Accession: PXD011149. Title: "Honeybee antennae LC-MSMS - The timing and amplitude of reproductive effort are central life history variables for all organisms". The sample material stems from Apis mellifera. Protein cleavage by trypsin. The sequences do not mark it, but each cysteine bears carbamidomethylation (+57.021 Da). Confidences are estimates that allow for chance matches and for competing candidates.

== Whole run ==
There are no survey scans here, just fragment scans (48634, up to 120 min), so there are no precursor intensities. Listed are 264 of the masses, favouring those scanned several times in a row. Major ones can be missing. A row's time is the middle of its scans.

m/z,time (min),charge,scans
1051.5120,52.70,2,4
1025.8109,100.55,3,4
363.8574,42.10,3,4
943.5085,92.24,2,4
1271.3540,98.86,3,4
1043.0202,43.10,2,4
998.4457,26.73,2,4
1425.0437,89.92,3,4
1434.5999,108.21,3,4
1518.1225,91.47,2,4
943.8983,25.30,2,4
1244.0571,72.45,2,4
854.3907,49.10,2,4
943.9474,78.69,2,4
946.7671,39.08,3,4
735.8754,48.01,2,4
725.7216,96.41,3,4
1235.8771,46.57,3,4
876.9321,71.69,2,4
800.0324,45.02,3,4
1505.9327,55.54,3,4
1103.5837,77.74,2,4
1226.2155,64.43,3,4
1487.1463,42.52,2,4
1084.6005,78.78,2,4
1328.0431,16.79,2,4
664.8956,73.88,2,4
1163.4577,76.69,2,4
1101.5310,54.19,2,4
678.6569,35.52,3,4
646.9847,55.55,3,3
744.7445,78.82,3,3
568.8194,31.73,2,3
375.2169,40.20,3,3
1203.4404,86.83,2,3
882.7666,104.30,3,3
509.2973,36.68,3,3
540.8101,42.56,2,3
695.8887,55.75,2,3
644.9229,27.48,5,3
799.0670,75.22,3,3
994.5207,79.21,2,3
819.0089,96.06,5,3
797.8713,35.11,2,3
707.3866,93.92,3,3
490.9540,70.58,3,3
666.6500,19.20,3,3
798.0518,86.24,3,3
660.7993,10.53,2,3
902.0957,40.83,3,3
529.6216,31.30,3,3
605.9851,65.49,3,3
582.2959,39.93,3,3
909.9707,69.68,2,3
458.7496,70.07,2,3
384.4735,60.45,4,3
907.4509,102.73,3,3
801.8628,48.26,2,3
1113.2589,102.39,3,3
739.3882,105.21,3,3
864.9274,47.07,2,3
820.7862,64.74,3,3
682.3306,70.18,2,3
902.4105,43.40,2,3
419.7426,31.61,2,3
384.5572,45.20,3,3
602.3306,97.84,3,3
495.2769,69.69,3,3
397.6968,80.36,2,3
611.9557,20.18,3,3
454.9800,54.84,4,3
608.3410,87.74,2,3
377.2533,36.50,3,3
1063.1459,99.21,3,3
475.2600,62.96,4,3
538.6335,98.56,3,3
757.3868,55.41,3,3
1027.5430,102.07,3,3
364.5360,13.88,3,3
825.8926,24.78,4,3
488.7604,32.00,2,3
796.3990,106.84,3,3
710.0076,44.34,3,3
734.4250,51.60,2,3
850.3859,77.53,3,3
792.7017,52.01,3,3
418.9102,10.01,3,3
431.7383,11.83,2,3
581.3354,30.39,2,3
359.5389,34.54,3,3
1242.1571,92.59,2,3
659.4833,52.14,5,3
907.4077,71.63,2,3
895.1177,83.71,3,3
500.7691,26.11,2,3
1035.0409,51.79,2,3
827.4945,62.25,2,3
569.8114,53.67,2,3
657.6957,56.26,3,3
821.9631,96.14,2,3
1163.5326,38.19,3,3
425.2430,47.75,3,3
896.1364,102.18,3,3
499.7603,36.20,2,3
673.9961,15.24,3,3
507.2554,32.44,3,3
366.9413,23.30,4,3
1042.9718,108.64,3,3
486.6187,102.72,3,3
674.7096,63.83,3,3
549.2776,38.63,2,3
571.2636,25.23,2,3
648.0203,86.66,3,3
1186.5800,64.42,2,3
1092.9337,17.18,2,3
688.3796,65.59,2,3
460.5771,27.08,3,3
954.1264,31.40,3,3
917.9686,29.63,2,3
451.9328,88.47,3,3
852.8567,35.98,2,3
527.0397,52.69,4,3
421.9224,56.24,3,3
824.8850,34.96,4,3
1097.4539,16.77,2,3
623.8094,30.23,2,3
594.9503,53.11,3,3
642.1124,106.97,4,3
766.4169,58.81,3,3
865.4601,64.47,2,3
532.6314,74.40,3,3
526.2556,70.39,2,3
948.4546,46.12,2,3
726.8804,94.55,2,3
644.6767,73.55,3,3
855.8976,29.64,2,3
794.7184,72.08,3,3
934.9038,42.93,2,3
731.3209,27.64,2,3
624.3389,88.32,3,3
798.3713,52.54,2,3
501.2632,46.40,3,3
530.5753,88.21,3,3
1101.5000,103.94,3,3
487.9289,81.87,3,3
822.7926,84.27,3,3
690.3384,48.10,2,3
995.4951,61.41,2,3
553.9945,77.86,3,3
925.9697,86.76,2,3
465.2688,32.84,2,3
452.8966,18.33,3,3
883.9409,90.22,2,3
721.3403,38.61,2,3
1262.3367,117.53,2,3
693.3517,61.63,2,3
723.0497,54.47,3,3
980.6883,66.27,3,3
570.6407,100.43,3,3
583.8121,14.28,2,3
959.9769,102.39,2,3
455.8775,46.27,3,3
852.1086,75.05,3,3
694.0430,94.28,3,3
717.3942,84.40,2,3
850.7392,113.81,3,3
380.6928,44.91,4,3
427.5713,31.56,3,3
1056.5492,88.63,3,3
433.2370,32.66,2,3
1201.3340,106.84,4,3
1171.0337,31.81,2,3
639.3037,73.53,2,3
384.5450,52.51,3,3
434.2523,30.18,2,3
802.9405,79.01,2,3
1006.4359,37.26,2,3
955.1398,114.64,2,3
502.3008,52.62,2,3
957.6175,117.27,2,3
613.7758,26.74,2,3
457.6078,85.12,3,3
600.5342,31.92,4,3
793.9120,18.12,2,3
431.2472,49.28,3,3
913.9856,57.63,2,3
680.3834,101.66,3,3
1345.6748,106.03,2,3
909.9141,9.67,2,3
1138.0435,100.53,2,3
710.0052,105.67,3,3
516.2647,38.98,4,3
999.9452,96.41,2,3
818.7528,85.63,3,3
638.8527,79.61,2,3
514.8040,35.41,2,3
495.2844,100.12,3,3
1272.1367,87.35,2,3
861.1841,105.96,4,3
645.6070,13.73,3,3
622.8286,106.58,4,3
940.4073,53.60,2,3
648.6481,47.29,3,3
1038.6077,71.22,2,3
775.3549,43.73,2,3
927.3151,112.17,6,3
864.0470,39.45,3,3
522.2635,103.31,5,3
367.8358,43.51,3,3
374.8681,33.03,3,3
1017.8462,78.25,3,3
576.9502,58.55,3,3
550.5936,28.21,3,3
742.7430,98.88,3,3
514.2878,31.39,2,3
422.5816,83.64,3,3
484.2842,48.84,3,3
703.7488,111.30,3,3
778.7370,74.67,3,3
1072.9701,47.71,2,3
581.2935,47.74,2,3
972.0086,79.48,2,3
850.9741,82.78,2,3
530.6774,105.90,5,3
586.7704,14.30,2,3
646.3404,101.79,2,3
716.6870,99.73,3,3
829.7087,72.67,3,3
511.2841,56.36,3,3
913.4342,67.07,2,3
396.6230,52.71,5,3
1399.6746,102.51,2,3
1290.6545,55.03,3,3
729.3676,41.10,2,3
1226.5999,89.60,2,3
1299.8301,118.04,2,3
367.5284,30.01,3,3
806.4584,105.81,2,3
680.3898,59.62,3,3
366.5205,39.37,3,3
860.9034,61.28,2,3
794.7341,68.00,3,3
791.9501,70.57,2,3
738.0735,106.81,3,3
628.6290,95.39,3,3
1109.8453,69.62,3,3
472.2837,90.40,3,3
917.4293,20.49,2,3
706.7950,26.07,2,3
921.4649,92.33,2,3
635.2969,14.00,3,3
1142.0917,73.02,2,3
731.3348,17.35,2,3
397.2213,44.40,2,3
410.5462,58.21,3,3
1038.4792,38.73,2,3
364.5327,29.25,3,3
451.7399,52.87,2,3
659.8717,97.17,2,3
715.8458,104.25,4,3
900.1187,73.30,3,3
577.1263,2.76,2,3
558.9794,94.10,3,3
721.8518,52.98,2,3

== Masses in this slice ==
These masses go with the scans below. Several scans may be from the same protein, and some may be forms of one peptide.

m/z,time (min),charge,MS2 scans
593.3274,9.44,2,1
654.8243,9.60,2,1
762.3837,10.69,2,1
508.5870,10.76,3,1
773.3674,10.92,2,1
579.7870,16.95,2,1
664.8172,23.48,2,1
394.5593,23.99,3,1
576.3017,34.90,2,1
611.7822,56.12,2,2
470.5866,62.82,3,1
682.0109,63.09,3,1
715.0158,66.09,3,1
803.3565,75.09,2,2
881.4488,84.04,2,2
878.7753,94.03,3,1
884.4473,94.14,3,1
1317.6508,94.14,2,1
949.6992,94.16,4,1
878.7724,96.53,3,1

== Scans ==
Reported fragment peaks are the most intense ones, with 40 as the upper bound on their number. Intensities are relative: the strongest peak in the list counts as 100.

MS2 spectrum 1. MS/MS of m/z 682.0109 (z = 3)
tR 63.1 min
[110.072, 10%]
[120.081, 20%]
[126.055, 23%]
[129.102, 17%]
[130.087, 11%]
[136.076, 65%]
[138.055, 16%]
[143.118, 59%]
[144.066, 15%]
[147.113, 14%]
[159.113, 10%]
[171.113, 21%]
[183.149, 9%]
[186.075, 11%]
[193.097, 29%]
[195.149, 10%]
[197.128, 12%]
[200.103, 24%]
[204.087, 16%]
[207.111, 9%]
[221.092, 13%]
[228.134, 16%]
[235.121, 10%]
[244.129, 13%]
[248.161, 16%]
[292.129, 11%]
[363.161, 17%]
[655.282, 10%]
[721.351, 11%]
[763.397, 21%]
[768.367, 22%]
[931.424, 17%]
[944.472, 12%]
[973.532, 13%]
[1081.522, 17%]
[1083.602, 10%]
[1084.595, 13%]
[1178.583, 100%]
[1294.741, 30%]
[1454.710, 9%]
Matches:
* GLGYAQYLPHEQYLYTK - 99%
From: AFG3-like protein 2 (552166, A0A7M7RAK7)
Identified fragments:
* 110.072 = H immonium
* 129.102 = y1-H2O
* 130.087 = y1-NH3
* 136.076 = Y immonium
* 143.118 = a2
* 147.113 = y1
* 171.113 = b2
* 193.097 = internal GY-CO
* 200.103 = internal AQ
* 221.092 = internal GY
* 228.134 = b3
* 235.121 = internal PH
* 248.161 = y2
* 292.129 = internal QY
* 655.282 = internal PHEQY
* 768.367 = internal PHEQYL
* 944.472 = y7
* 1081.522 = y8
* 1178.583 = y9

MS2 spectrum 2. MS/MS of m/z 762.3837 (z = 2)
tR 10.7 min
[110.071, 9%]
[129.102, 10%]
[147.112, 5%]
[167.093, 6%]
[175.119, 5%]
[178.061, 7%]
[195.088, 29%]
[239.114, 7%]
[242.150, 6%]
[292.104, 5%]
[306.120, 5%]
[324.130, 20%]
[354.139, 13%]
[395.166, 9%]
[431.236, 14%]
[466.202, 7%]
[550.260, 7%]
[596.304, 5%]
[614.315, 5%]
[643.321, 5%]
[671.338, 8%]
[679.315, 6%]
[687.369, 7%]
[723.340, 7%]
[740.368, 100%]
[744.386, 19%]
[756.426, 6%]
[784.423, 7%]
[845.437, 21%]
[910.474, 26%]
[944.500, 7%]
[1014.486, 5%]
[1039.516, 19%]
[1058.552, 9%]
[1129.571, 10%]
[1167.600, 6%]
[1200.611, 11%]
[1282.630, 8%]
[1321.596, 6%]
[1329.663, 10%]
Matches:
* GHEAANVTGPSGEAVK - 90%
From: Y-box factor homolog isoform X1 (409854, A0A7M7R674)
Identified fragments:
* 110.071 = H immonium
* 129.102 = y1-H2O
* 147.112 = y1
* 167.093 = a2
* 195.088 = b2
* 306.120 = b3-H2O
* 324.130 = b3
* 395.166 = b4
* 466.202 = b5
* 679.315 = b7
* 687.369 = y7
* 744.386 = y8
* 845.437 = y9
* 944.500 = y10
* 1058.552 = y11
* 1129.571 = y12
* 1200.611 = y13
* 1329.663 = y14

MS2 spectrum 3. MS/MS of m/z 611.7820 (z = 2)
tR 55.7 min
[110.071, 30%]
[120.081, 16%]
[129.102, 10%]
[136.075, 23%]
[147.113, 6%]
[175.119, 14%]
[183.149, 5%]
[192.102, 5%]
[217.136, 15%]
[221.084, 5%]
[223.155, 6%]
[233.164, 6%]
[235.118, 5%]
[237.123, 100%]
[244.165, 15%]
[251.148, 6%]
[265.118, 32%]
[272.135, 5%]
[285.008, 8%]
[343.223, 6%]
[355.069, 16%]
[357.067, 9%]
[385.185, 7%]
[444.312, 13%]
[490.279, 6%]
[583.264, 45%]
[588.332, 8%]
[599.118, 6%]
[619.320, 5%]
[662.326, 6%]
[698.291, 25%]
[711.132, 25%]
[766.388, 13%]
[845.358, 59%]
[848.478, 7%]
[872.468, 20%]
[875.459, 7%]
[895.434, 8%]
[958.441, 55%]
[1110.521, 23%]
Matches:
* TYIFDYMNR - 99%
From: NADH dehydrogenase [ubiquinone] 1 alpha subcomplex subunit 10, mitochondrial (413340, A0A7M7R8F1)
Identified fragments:
* 120.081 = F immonium
* 136.075 = Y immonium
* 175.119 = y1
* 237.123 = a2
* 265.118 = b2
* 272.135 = y2-NH3
* 583.264 = y4
* 698.291 = y5
* 845.358 = y6
* 958.441 = y7
Likely co-fragmented peptide: IGGTEFEALMR, 2+, precursor 612.31. Ions: y4 490.279, y5 619.320, y6 766.388, y7 895.434, y10 1110.521

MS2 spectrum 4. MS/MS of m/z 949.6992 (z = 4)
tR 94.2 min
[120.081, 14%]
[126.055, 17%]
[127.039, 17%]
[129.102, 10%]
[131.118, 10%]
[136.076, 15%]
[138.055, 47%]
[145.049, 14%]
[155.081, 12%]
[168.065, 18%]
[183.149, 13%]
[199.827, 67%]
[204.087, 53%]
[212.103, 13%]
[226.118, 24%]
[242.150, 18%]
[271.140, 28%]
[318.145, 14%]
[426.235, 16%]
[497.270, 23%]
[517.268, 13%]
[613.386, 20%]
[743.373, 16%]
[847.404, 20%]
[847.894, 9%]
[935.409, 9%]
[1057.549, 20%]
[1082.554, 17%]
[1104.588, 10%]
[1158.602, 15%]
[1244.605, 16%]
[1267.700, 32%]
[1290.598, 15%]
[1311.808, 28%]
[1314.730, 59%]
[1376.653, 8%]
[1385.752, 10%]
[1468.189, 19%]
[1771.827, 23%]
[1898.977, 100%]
Matches:
* VGNVSFQMPQQGEMTFDKPYSEHTAQLIDNEVR - 60%
* anything else - 40%
From: AFG3-like protein 2 (552166, A0A7M7RAK7), if the peptide is right
Identified fragments:
* 120.081 = F immonium
* 129.102 = a2
* 136.076 = Y immonium
* 271.140 = b3
* 517.268 = y4
* 1057.549 = y9
* 1158.602 = y10
* 1290.598 = y22^2
* 1771.827 = y15

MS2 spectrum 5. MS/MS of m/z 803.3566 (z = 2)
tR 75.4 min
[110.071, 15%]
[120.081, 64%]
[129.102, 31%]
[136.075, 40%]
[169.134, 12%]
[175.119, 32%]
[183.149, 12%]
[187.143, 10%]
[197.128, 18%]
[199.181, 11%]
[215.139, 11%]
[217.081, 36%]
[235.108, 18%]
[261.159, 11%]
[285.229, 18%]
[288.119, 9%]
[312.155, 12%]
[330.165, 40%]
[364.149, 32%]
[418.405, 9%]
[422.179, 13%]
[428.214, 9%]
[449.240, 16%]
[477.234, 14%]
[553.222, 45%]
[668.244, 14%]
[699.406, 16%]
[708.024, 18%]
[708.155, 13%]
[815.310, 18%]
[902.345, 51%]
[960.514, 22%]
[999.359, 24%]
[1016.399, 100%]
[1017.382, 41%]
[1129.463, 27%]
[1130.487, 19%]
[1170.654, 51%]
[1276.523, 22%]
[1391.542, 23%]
Matches:
* ITDFLNSFDMSCR - 99%
From: Probable protein BRICK1-B (LOC107965288, A0A7M7MQP1)
Identified fragments:
* 120.081 = F immonium
* 175.119 = y1
* 187.143 = a2
* 197.128 = b2-H2O
* 215.139 = b2
* 217.081 = internal TD
* 235.108 = internal SF
* 261.159 = internal FL
* 312.155 = b3-H2O
* 330.165 = b3
* 364.149 = internal TDF
* 422.179 = y3
* 449.240 = a4
* 477.234 = b4
* 553.222 = y4
* 668.244 = y5
* 815.310 = y6
* 902.345 = y7
* 999.359 = y8-NH3
* 1016.399 = y8
* 1129.463 = y9
* 1276.523 = y10

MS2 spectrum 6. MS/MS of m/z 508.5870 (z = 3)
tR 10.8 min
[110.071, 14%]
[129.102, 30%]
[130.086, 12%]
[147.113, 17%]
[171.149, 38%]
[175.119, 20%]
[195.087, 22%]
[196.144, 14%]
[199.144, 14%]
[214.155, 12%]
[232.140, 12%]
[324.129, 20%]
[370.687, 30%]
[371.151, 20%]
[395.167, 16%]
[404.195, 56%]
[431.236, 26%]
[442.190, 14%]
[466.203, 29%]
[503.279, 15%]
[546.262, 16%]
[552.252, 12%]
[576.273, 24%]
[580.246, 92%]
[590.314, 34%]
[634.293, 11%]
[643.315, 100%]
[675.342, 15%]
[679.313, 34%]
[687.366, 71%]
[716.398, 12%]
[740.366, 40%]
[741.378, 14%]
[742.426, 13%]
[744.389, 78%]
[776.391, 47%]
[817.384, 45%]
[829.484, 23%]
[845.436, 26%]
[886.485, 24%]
Same neutral mass as scan 2, in a different charge state and at about the same time. The peaks in common include that scan's b3, b4, b5, b7, y1, y7, y8 and y9.
Matches:
* GHEAANVTGPSGEAVK - 99%
From: Y-box factor homolog isoform X1 (409854, A0A7M7R674)
Identified fragments:
* 110.071 = H immonium
* 129.102 = y1-H2O
* 130.086 = y1-NH3
* 147.113 = y1
* 195.087 = b2
* 324.129 = b3
* 395.167 = b4
* 442.190 = internal PSGEA
* 466.203 = b5
* 503.279 = y5
* 552.252 = a6
* 580.246 = b6
* 590.314 = y6
* 679.313 = b7
* 687.366 = y7
* 744.389 = y8
* 845.436 = y9

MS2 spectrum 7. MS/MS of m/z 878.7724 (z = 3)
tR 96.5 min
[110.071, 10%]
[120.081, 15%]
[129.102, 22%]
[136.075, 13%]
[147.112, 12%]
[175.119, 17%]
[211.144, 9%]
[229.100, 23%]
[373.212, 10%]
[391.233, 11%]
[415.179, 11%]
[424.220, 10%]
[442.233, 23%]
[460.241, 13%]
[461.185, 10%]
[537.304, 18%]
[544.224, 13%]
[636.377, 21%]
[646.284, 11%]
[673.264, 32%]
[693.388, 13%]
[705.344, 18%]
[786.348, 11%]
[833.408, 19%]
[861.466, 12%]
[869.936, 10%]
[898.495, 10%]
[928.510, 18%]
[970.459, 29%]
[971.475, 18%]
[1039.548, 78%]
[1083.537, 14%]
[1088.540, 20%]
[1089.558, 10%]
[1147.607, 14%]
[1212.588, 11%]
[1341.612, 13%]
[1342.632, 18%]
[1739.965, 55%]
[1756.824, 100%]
Matches:
* MASLTPGFTGADIANVCNEAALIAAR - 60%
* anything else - 40%
From: AFG3-like protein 2 (552166, A0A7M7RAK7), if the peptide is right
Identified fragments:
* 120.081 = F immonium
* 175.119 = y1
* 928.510 = y9
* 1088.540 = y10

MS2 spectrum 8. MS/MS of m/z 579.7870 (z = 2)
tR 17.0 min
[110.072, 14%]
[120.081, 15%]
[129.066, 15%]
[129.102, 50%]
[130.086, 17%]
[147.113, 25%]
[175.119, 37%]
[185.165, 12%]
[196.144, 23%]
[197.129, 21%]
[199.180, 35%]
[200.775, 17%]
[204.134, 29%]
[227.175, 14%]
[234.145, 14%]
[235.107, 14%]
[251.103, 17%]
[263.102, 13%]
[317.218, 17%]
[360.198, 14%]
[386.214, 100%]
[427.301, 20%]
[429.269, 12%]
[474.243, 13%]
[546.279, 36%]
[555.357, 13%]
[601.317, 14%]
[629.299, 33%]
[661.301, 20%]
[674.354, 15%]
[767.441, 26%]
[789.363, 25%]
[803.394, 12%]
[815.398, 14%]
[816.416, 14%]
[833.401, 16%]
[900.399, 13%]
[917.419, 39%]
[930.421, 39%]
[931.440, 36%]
Matches:
* QIQQDWANR - 99%
From: Probable protein BRICK1-B (LOC107965288, A0A7M7MQP1)
Identified fragments:
* 175.119 = y1
* 360.198 = y3
* 546.279 = y4
* 661.301 = y5
* 789.363 = y6
* 900.399 = y7-NH3
* 917.419 = y7
Likely co-fragmented peptide: ILDSVAGDPNR, 2+, precursor 578.80. Ions: b2 227.175, y3 386.214, y6 629.299, y8 815.398, y9 930.421

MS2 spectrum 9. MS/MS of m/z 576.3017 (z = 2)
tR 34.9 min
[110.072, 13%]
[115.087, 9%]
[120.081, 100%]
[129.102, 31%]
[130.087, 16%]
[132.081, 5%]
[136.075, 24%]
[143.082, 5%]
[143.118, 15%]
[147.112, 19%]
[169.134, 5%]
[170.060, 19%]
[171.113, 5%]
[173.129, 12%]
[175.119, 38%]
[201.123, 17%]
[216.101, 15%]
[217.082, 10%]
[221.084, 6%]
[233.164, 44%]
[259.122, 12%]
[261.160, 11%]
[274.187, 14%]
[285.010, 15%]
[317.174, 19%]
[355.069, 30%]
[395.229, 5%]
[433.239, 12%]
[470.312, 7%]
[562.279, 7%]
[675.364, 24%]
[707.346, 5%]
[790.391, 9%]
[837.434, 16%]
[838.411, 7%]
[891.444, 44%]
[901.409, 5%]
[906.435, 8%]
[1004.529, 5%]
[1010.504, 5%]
Matches:
* FLTDLENATK - 99%
From: NADH dehydrogenase [ubiquinone] 1 alpha subcomplex subunit 10, mitochondrial (413340, A0A7M7R8F1)
Identified fragments:
* 120.081 = F immonium
* 129.102 = y1-H2O
* 130.087 = y1-NH3
* 147.112 = y1
* 217.082 = internal TD
* 233.164 = a2
* 261.160 = b2
* 433.239 = y4
* 562.279 = y5
* 675.364 = y6
* 790.391 = y7
* 891.444 = y8
* 1004.529 = y9

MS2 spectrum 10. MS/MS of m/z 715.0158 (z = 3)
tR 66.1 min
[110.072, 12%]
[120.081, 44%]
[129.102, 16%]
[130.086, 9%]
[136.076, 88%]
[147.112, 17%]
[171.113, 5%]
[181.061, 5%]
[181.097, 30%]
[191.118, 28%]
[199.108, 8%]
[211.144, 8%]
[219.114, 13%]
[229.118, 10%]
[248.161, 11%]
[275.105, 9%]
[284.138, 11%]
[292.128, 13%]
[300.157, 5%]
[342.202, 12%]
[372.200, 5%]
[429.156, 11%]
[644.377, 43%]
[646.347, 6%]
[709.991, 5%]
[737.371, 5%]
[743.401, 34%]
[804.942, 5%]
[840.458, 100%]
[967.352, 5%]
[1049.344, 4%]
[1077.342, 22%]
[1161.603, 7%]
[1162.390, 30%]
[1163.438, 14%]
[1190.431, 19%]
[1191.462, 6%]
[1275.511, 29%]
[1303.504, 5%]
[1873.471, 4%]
Matches:
* YQPGCNPYYDKIPWITK - 90%
From: NADH dehydrogenase [ubiquinone] 1 alpha subcomplex subunit 10, mitochondrial (413340, A0A7M7R8F1)
Identified fragments:
* 129.102 = y1-H2O
* 130.086 = y1-NH3
* 136.076 = Y immonium
* 147.112 = y1
* 248.161 = y2
* 275.105 = b2-NH3
* 292.128 = b2
* 429.156 = internal PGCN
* 644.377 = y5

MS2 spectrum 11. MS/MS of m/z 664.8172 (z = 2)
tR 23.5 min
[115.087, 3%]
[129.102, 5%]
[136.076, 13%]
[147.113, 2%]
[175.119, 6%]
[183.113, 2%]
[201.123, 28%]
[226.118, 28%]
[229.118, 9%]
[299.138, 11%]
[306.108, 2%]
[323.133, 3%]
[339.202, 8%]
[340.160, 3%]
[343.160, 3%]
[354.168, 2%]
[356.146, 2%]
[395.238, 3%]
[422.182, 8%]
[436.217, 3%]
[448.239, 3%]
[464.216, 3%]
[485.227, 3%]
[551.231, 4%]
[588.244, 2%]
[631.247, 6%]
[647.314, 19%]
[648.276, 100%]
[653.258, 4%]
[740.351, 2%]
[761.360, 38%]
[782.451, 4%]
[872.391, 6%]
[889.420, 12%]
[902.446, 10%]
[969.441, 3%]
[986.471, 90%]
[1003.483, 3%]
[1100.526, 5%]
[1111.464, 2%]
Matches:
* DLNPQLPESCR - 99%
From: NADH dehydrogenase [ubiquinone] 1 alpha subcomplex subunit 10, mitochondrial (413340, A0A7M7R8F1)
Identified fragments:
* 175.119 = y1
* 201.123 = a2
* 226.118 = internal PQ
* 229.118 = b2
* 339.202 = internal PQL
* 340.160 = internal NPQ
* 343.160 = b3
* 422.182 = y3
* 485.227 = y8-NH3^2
* 631.247 = y5-NH3
* 648.276 = y5
* 761.360 = y6
* 872.391 = y7-NH3
* 889.420 = y7
* 969.441 = y8-NH3
* 986.471 = y8

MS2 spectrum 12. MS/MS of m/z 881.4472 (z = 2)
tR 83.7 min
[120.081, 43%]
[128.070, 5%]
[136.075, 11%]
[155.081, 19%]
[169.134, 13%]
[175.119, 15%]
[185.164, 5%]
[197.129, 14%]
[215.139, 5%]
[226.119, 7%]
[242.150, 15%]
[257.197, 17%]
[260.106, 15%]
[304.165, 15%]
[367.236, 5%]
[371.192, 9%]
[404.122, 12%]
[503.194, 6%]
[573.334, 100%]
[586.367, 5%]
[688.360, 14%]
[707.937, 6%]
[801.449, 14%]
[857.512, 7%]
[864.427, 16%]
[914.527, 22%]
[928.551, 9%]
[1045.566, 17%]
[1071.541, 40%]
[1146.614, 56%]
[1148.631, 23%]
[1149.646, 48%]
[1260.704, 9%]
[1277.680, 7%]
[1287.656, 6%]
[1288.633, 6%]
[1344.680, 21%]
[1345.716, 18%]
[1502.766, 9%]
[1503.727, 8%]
Matches:
* VCNEITMILDPTSLR - 99%
From: NADH dehydrogenase [ubiquinone] 1 alpha subcomplex subunit 10, mitochondrial (413340, A0A7M7R8F1)
Identified fragments:
* 175.119 = y1
* 260.106 = b2
* 404.122 = internal CNE
* 503.194 = b4
* 573.334 = y5
* 688.360 = y6
* 801.449 = y7
* 914.527 = y8
* 1045.566 = y9
* 1146.614 = y10

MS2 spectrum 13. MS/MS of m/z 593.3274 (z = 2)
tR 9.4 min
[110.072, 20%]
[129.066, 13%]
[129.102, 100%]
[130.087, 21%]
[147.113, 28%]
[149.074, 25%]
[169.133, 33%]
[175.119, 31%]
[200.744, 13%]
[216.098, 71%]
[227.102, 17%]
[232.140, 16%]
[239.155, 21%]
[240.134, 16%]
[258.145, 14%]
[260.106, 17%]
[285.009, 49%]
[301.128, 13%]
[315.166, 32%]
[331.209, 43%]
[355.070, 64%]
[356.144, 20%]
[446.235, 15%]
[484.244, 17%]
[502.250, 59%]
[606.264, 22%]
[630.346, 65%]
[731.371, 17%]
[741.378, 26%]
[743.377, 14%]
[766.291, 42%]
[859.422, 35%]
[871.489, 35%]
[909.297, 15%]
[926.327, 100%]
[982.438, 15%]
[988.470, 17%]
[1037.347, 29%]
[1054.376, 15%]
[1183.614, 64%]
Matches:
* TNVLQPEEKK - 75%
* anything else - 25%
From: AFG3-like protein 2 (552166, A0A7M7RAK7), if the peptide is right
Identified fragments:
* 129.102 = y1-H2O
* 130.087 = y1-NH3
* 147.113 = y1
* 216.098 = b2
* 315.166 = b3
* 356.144 = internal PEE
* 484.244 = internal PEEK
* 630.346 = y5
* 741.378 = y6-NH3
* 871.489 = y7

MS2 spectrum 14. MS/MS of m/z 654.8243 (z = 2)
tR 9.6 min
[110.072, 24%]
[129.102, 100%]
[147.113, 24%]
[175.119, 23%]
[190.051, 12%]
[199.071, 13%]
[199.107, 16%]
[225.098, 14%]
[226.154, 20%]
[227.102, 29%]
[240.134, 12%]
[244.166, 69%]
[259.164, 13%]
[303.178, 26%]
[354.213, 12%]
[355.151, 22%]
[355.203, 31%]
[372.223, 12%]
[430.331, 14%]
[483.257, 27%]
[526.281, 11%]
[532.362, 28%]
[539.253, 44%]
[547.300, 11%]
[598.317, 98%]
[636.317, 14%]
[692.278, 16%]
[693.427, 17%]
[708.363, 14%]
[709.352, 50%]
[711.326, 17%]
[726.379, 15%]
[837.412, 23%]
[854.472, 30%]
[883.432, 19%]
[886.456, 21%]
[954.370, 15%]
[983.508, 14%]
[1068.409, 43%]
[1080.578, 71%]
Matches:
* (ac)-ADPEKQPEQPK - 99%
From: Y-box factor homolog isoform X1 (409854, A0A7M7R674)
Identified fragments:
* 129.102 = y1-H2O
* 147.113 = y1
* 199.107 = internal PE-CO
* 226.154 = y2-H2O
* 227.102 = internal PE
* 244.166 = y2
* 354.213 = y3-H2O
* 355.203 = y3-NH3
* 372.223 = y3
* 483.257 = y4-H2O
* 598.317 = y5
* 708.363 = y6-H2O
* 709.352 = y6-NH3
* 711.326 = b6
* 726.379 = y6
* 854.472 = y7
* 983.508 = y8
* 1080.578 = y9

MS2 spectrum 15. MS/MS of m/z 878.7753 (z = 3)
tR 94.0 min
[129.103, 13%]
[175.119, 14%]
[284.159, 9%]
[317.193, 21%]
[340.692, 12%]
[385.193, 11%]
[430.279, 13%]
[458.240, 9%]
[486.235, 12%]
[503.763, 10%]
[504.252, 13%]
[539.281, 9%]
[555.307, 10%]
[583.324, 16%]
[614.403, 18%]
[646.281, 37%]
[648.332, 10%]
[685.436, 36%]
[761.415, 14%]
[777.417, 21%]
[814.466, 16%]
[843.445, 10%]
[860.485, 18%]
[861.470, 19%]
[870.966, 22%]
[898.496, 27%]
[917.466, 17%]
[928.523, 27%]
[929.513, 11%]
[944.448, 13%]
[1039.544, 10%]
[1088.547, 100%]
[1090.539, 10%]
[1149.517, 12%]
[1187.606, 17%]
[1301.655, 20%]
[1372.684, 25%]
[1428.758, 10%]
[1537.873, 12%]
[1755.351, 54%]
Matches:
* MASLTPGFTGADIANVCNEAALIAAR - 99%
From: AFG3-like protein 2 (552166, A0A7M7RAK7)
Identified fragments:
* 175.119 = y1
* 317.193 = y3
* 385.193 = b4-H2O
* 430.279 = y4
* 486.235 = b5-H2O
* 504.252 = b5
* 614.403 = y6
* 685.436 = y7
* 814.466 = y8
* 928.523 = y9
* 1088.547 = y10
* 1149.517 = b12
* 1187.606 = y11
* 1301.655 = y12
* 1372.684 = y13

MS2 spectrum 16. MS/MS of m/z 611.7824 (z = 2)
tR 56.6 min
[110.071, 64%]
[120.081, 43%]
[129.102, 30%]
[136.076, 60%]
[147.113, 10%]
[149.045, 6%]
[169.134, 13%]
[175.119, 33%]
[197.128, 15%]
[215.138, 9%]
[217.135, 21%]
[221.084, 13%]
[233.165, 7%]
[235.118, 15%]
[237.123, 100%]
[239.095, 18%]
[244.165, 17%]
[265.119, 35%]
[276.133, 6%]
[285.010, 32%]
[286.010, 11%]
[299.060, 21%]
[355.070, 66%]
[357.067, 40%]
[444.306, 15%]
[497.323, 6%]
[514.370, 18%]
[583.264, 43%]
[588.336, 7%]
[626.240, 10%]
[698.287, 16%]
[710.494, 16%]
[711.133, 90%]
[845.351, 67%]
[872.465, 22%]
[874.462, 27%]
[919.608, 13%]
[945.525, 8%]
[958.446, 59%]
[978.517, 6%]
The same precursor as scan 3. Recurring here: scan 3's b2, y1, y4, y5, y6 and y7.
Matches:
* TYIFDYMNR - 99%
From: NADH dehydrogenase [ubiquinone] 1 alpha subcomplex subunit 10, mitochondrial (413340, A0A7M7R8F1)
Identified fragments:
* 120.081 = F immonium
* 136.076 = Y immonium
* 175.119 = y1
* 237.123 = a2
* 265.119 = b2
* 583.264 = y4
* 698.287 = y5
* 845.351 = y6
* 958.446 = y7

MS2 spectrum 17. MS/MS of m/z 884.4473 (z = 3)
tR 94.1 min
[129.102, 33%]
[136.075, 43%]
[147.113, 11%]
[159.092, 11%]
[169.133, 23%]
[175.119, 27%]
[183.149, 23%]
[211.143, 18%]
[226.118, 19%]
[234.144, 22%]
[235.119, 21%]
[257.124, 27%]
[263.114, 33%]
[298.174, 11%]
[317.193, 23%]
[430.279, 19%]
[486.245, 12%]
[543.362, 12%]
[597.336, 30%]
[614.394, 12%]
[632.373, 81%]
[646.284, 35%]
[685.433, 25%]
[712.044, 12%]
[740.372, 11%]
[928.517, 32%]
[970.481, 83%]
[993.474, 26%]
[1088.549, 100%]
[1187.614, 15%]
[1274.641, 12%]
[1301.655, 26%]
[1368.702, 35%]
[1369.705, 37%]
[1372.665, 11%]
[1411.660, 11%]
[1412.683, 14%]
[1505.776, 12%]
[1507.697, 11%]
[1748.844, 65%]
Matches:
* MASLTP(ox)GFTGADIANVCNEAALIAAR selected as M+1 - 85%
* anything else - 15%
From: AFG3-like protein 2 (552166, A0A7M7RAK7)
Identified fragments:
* 175.119 = y1
* 317.193 = y3
* 430.279 = y4
* 543.362 = y5
* 614.394 = y6
* 685.433 = y7
* 928.517 = y9
* 1088.549 = y10
* 1187.614 = y11
* 1301.655 = y12

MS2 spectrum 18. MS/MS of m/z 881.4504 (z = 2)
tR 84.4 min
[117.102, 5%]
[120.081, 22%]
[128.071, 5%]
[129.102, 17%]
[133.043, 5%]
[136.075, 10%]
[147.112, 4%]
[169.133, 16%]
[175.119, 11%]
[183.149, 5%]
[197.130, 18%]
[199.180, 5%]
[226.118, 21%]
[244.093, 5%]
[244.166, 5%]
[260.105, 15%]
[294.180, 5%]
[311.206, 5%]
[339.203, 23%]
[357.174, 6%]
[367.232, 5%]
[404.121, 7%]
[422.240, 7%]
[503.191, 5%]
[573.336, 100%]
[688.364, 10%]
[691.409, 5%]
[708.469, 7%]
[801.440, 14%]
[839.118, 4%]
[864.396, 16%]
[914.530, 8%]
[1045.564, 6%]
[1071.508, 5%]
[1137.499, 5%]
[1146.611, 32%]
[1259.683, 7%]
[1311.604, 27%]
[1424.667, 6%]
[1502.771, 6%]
Same precursor as scan 12. Recurring here: that scan's b4, y1, y5, y6, y7, y8, y9 and y10.
Matches:
* VCNEITMILDPTSLR - 99%
From: NADH dehydrogenase [ubiquinone] 1 alpha subcomplex subunit 10, mitochondrial (413340, A0A7M7R8F1)
Identified fragments:
* 133.043 = C(cam) immonium
* 175.119 = y1
* 244.093 = internal NE
* 260.105 = b2
* 357.174 = internal NEI
* 404.121 = internal CNE
* 503.191 = b4
* 573.336 = y5
* 688.364 = y6
* 801.440 = y7
* 914.530 = y8
* 1045.564 = y9
* 1146.611 = y10
* 1259.683 = y11
* 1502.771 = y13

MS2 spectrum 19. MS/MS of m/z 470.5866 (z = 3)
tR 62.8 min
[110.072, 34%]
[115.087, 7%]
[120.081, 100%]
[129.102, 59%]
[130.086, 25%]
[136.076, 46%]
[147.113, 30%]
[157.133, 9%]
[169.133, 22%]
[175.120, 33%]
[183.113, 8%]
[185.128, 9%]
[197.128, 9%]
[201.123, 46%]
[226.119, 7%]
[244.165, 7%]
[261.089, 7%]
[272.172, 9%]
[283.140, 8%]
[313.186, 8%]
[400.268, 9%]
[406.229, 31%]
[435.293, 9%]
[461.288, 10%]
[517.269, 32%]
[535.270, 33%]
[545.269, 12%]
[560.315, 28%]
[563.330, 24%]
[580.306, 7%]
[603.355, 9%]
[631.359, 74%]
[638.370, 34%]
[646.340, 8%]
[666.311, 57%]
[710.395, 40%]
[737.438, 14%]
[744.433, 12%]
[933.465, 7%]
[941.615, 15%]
Matches:
* KGGLFGALMESTAK - 90%
From: AFG3-like protein 2 (552166, A0A7M7RAK7)
Identified fragments:
* 120.081 = F immonium
* 129.102 = y1-H2O
* 130.086 = y1-NH3
* 147.113 = y1
* 157.133 = internal AL-CO
* 185.128 = internal AL
* 201.123 = y2-NH3
* 226.119 = b3-NH3
* 261.089 = internal ME
* 406.229 = y4
* 517.269 = y5-H2O
* 535.270 = y5
* 560.315 = b6
* 603.355 = a7
* 631.359 = b7
* 666.311 = y6
* 744.433 = b8
Likely co-fragmented peptide: VPAGGYLGELALVTHKPR, 4+, precursor 470.27. Ions: y1 175.120, b2 197.128, y2 272.172, y3 400.268, b6 545.269, y5 638.370, y6 737.438

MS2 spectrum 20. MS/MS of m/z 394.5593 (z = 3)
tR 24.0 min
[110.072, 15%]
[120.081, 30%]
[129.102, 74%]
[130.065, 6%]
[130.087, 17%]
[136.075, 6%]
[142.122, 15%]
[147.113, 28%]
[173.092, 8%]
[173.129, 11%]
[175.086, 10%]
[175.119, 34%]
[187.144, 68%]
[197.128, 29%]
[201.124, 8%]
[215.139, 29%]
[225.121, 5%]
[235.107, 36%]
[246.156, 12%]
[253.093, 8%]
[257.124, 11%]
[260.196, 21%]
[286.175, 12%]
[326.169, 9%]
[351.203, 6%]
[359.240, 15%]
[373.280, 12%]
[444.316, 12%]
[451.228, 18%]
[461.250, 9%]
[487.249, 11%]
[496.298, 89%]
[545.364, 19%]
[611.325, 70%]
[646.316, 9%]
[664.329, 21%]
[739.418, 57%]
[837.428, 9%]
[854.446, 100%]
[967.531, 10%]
Matches:
* ITLDKDHLAR - 99%
From: AFG3-like protein 2 (552166, A0A7M7RAK7)
Identified fragments:
* 110.072 = H immonium
* 175.119 = y1
* 187.144 = a2
* 197.128 = b2-H2O
* 215.139 = b2
* 246.156 = y2
* 253.093 = internal DH
* 286.175 = b5^2
* 359.240 = y3
* 496.298 = y4
* 611.325 = y5
* 739.418 = y6
* 837.428 = y7-NH3
* 854.446 = y7
* 967.531 = y8

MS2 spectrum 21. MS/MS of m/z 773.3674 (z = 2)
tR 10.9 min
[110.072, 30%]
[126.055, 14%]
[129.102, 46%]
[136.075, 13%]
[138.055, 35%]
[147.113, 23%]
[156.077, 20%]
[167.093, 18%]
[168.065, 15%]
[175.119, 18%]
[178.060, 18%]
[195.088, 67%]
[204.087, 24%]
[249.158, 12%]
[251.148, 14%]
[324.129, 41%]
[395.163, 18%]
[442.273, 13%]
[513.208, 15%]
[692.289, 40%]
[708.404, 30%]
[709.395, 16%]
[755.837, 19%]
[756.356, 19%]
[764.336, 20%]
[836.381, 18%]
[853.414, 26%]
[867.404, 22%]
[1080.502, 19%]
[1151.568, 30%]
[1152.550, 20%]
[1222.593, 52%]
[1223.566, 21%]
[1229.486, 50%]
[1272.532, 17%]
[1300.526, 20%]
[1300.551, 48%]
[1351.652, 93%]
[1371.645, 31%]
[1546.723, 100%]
Matches:
* GHEAANVTGPSGEAVK with a sodium ion in place of a proton (+21.982 Da); the site is not settled - 40%
* anything else - 60%
From: Y-box factor homolog isoform X1 (409854, A0A7M7R674), if the peptide is right
Identified fragments:
* 110.072 = H immonium
* 129.102 = y1-H2O
* 147.113 = y1
* 167.093 = a2
* 195.088 = b2
* 324.129 = b3
* 395.163 = b4
* 867.404 = y9
* 1151.568 = y12
* 1222.593 = y13
* 1300.551 = b14
* 1351.652 = y14

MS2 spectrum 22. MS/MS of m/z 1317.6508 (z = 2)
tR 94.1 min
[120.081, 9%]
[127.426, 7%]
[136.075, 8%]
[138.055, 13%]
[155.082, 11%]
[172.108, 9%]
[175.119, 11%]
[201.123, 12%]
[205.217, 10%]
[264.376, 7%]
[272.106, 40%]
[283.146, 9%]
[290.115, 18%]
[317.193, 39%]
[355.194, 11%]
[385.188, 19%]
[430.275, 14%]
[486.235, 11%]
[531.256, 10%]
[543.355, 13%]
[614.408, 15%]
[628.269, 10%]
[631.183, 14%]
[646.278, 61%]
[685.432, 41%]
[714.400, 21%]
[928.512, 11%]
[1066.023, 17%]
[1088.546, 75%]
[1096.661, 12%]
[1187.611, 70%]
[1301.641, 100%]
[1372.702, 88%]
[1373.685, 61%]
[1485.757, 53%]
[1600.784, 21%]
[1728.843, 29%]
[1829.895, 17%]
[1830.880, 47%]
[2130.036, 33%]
Same neutral mass as scan 15, at another charge and at about the same time. The peaks in common include scan 15's y4, y6, y7, y9, y10, y11, y12 and y13.
Matches:
* MASLTPGFTGADIANVCNEAALIAAR - 99%
From: AFG3-like protein 2 (552166, A0A7M7RAK7)
Identified fragments:
* 120.081 = F immonium
* 155.082 = internal PG
* 175.119 = y1
* 201.123 = internal SL
* 272.106 = b3-H2O
* 290.115 = b3
* 317.193 = y3
* 385.188 = b4-H2O
* 430.275 = y4
* 486.235 = b5-H2O
* 531.256 = internal PGFTGA
* 543.355 = y5
* 614.408 = y6
* 685.432 = y7
* 928.512 = y9
* 1066.023 = y21^2
* 1088.546 = y10
* 1187.611 = y11
* 1301.641 = y12
* 1372.702 = y13
* 1485.757 = y14
* 1600.784 = y15
* 1728.843 = y17
* 1829.895 = y18

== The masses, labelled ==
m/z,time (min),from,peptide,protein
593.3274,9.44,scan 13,TNVLQPEEKK (uncertain),"AFG3-like protein 2 (A0A7M7RAK7), if the peptide is right"
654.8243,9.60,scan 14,(ac)-ADPEKQPEQPK,Y-box factor homolog isoform X1 (A0A7M7R674)
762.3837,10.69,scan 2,GHEAANVTGPSGEAVK,Y-box factor homolog isoform X1 (A0A7M7R674)
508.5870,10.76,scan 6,GHEAANVTGPSGEAVK,Y-box factor homolog isoform X1 (A0A7M7R674)
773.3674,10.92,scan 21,GHEAANVTGPSGEAVK + a sodium ion in place of a proton (+21.982 Da) (site open) (only a guess),"Y-box factor homolog isoform X1 (A0A7M7R674), if the peptide is right"
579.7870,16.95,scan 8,QIQQDWANR,Probable protein BRICK1-B (A0A7M7MQP1)
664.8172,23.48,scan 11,DLNPQLPESCR,"NADH dehydrogenase [ubiquinone] 1 alpha subcomplex subunit 10, mitochondrial (A0A7M7R8F1)"
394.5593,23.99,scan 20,ITLDKDHLAR,AFG3-like protein 2 (A0A7M7RAK7)
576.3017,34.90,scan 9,FLTDLENATK,"NADH dehydrogenase [ubiquinone] 1 alpha subcomplex subunit 10, mitochondrial (A0A7M7R8F1)"
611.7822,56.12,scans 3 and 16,TYIFDYMNR,"NADH dehydrogenase [ubiquinone] 1 alpha subcomplex subunit 10, mitochondrial (A0A7M7R8F1)"
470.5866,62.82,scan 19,KGGLFGALMESTAK,AFG3-like protein 2 (A0A7M7RAK7)
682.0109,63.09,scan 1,GLGYAQYLPHEQYLYTK,AFG3-like protein 2 (A0A7M7RAK7)
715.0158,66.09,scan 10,YQPGCNPYYDKIPWITK,"NADH dehydrogenase [ubiquinone] 1 alpha subcomplex subunit 10, mitochondrial (A0A7M7R8F1)"
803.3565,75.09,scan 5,ITDFLNSFDMSCR,Probable protein BRICK1-B (A0A7M7MQP1)
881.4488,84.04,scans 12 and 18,VCNEITMILDPTSLR,"NADH dehydrogenase [ubiquinone] 1 alpha subcomplex subunit 10, mitochondrial (A0A7M7R8F1)"
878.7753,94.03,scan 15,MASLTPGFTGADIANVCNEAALIAAR,AFG3-like protein 2 (A0A7M7RAK7)
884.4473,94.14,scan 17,MASLTP(ox)GFTGADIANVCNEAALIAAR selected as M+1,AFG3-like protein 2 (A0A7M7RAK7)
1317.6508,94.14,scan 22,MASLTPGFTGADIANVCNEAALIAAR,AFG3-like protein 2 (A0A7M7RAK7)
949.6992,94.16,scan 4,VGNVSFQMPQQGEMTFDKPYSEHTAQLIDNEVR (uncertain),"AFG3-like protein 2 (A0A7M7RAK7), if the peptide is right"
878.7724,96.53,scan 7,MASLTPGFTGADIANVCNEAALIAAR (uncertain),"AFG3-like protein 2 (A0A7M7RAK7), if the peptide is right"

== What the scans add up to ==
- Scans 1, 15, 17, 19, 20 and 22: 4 peptides of AFG3-like protein 2 (552166, A0A7M7RAK7). These scans cover residues 276-289, 489-498, 500-525 and 593-609 of its 803 residues. Scans 4, 7 and 13 may belong here too.
- Scans 2, 6 and 14: 2 peptides of Y-box factor homolog isoform X1 (409854, A0A7M7R674). These scans cover residues 2-12 and 84-99 of its 279 residues. Scan 21 may belong here too.
- Scans 3, 9, 10, 11, 12, 16 and 18: 5 peptides of NADH dehydrogenase [ubiquinone] 1 alpha subcomplex subunit 10, mitochondrial (413340, A0A7M7R8F1). These scans cover residues 57-71, 124-134, 258-267, 334-342 and 374-390 of its 415 residues.
- Scans 5 and 8: 2 peptides of Probable protein BRICK1-B (LOC107965288, A0A7M7MQP1). These scans cover residues 12-20 and 33-45 of its 76 residues.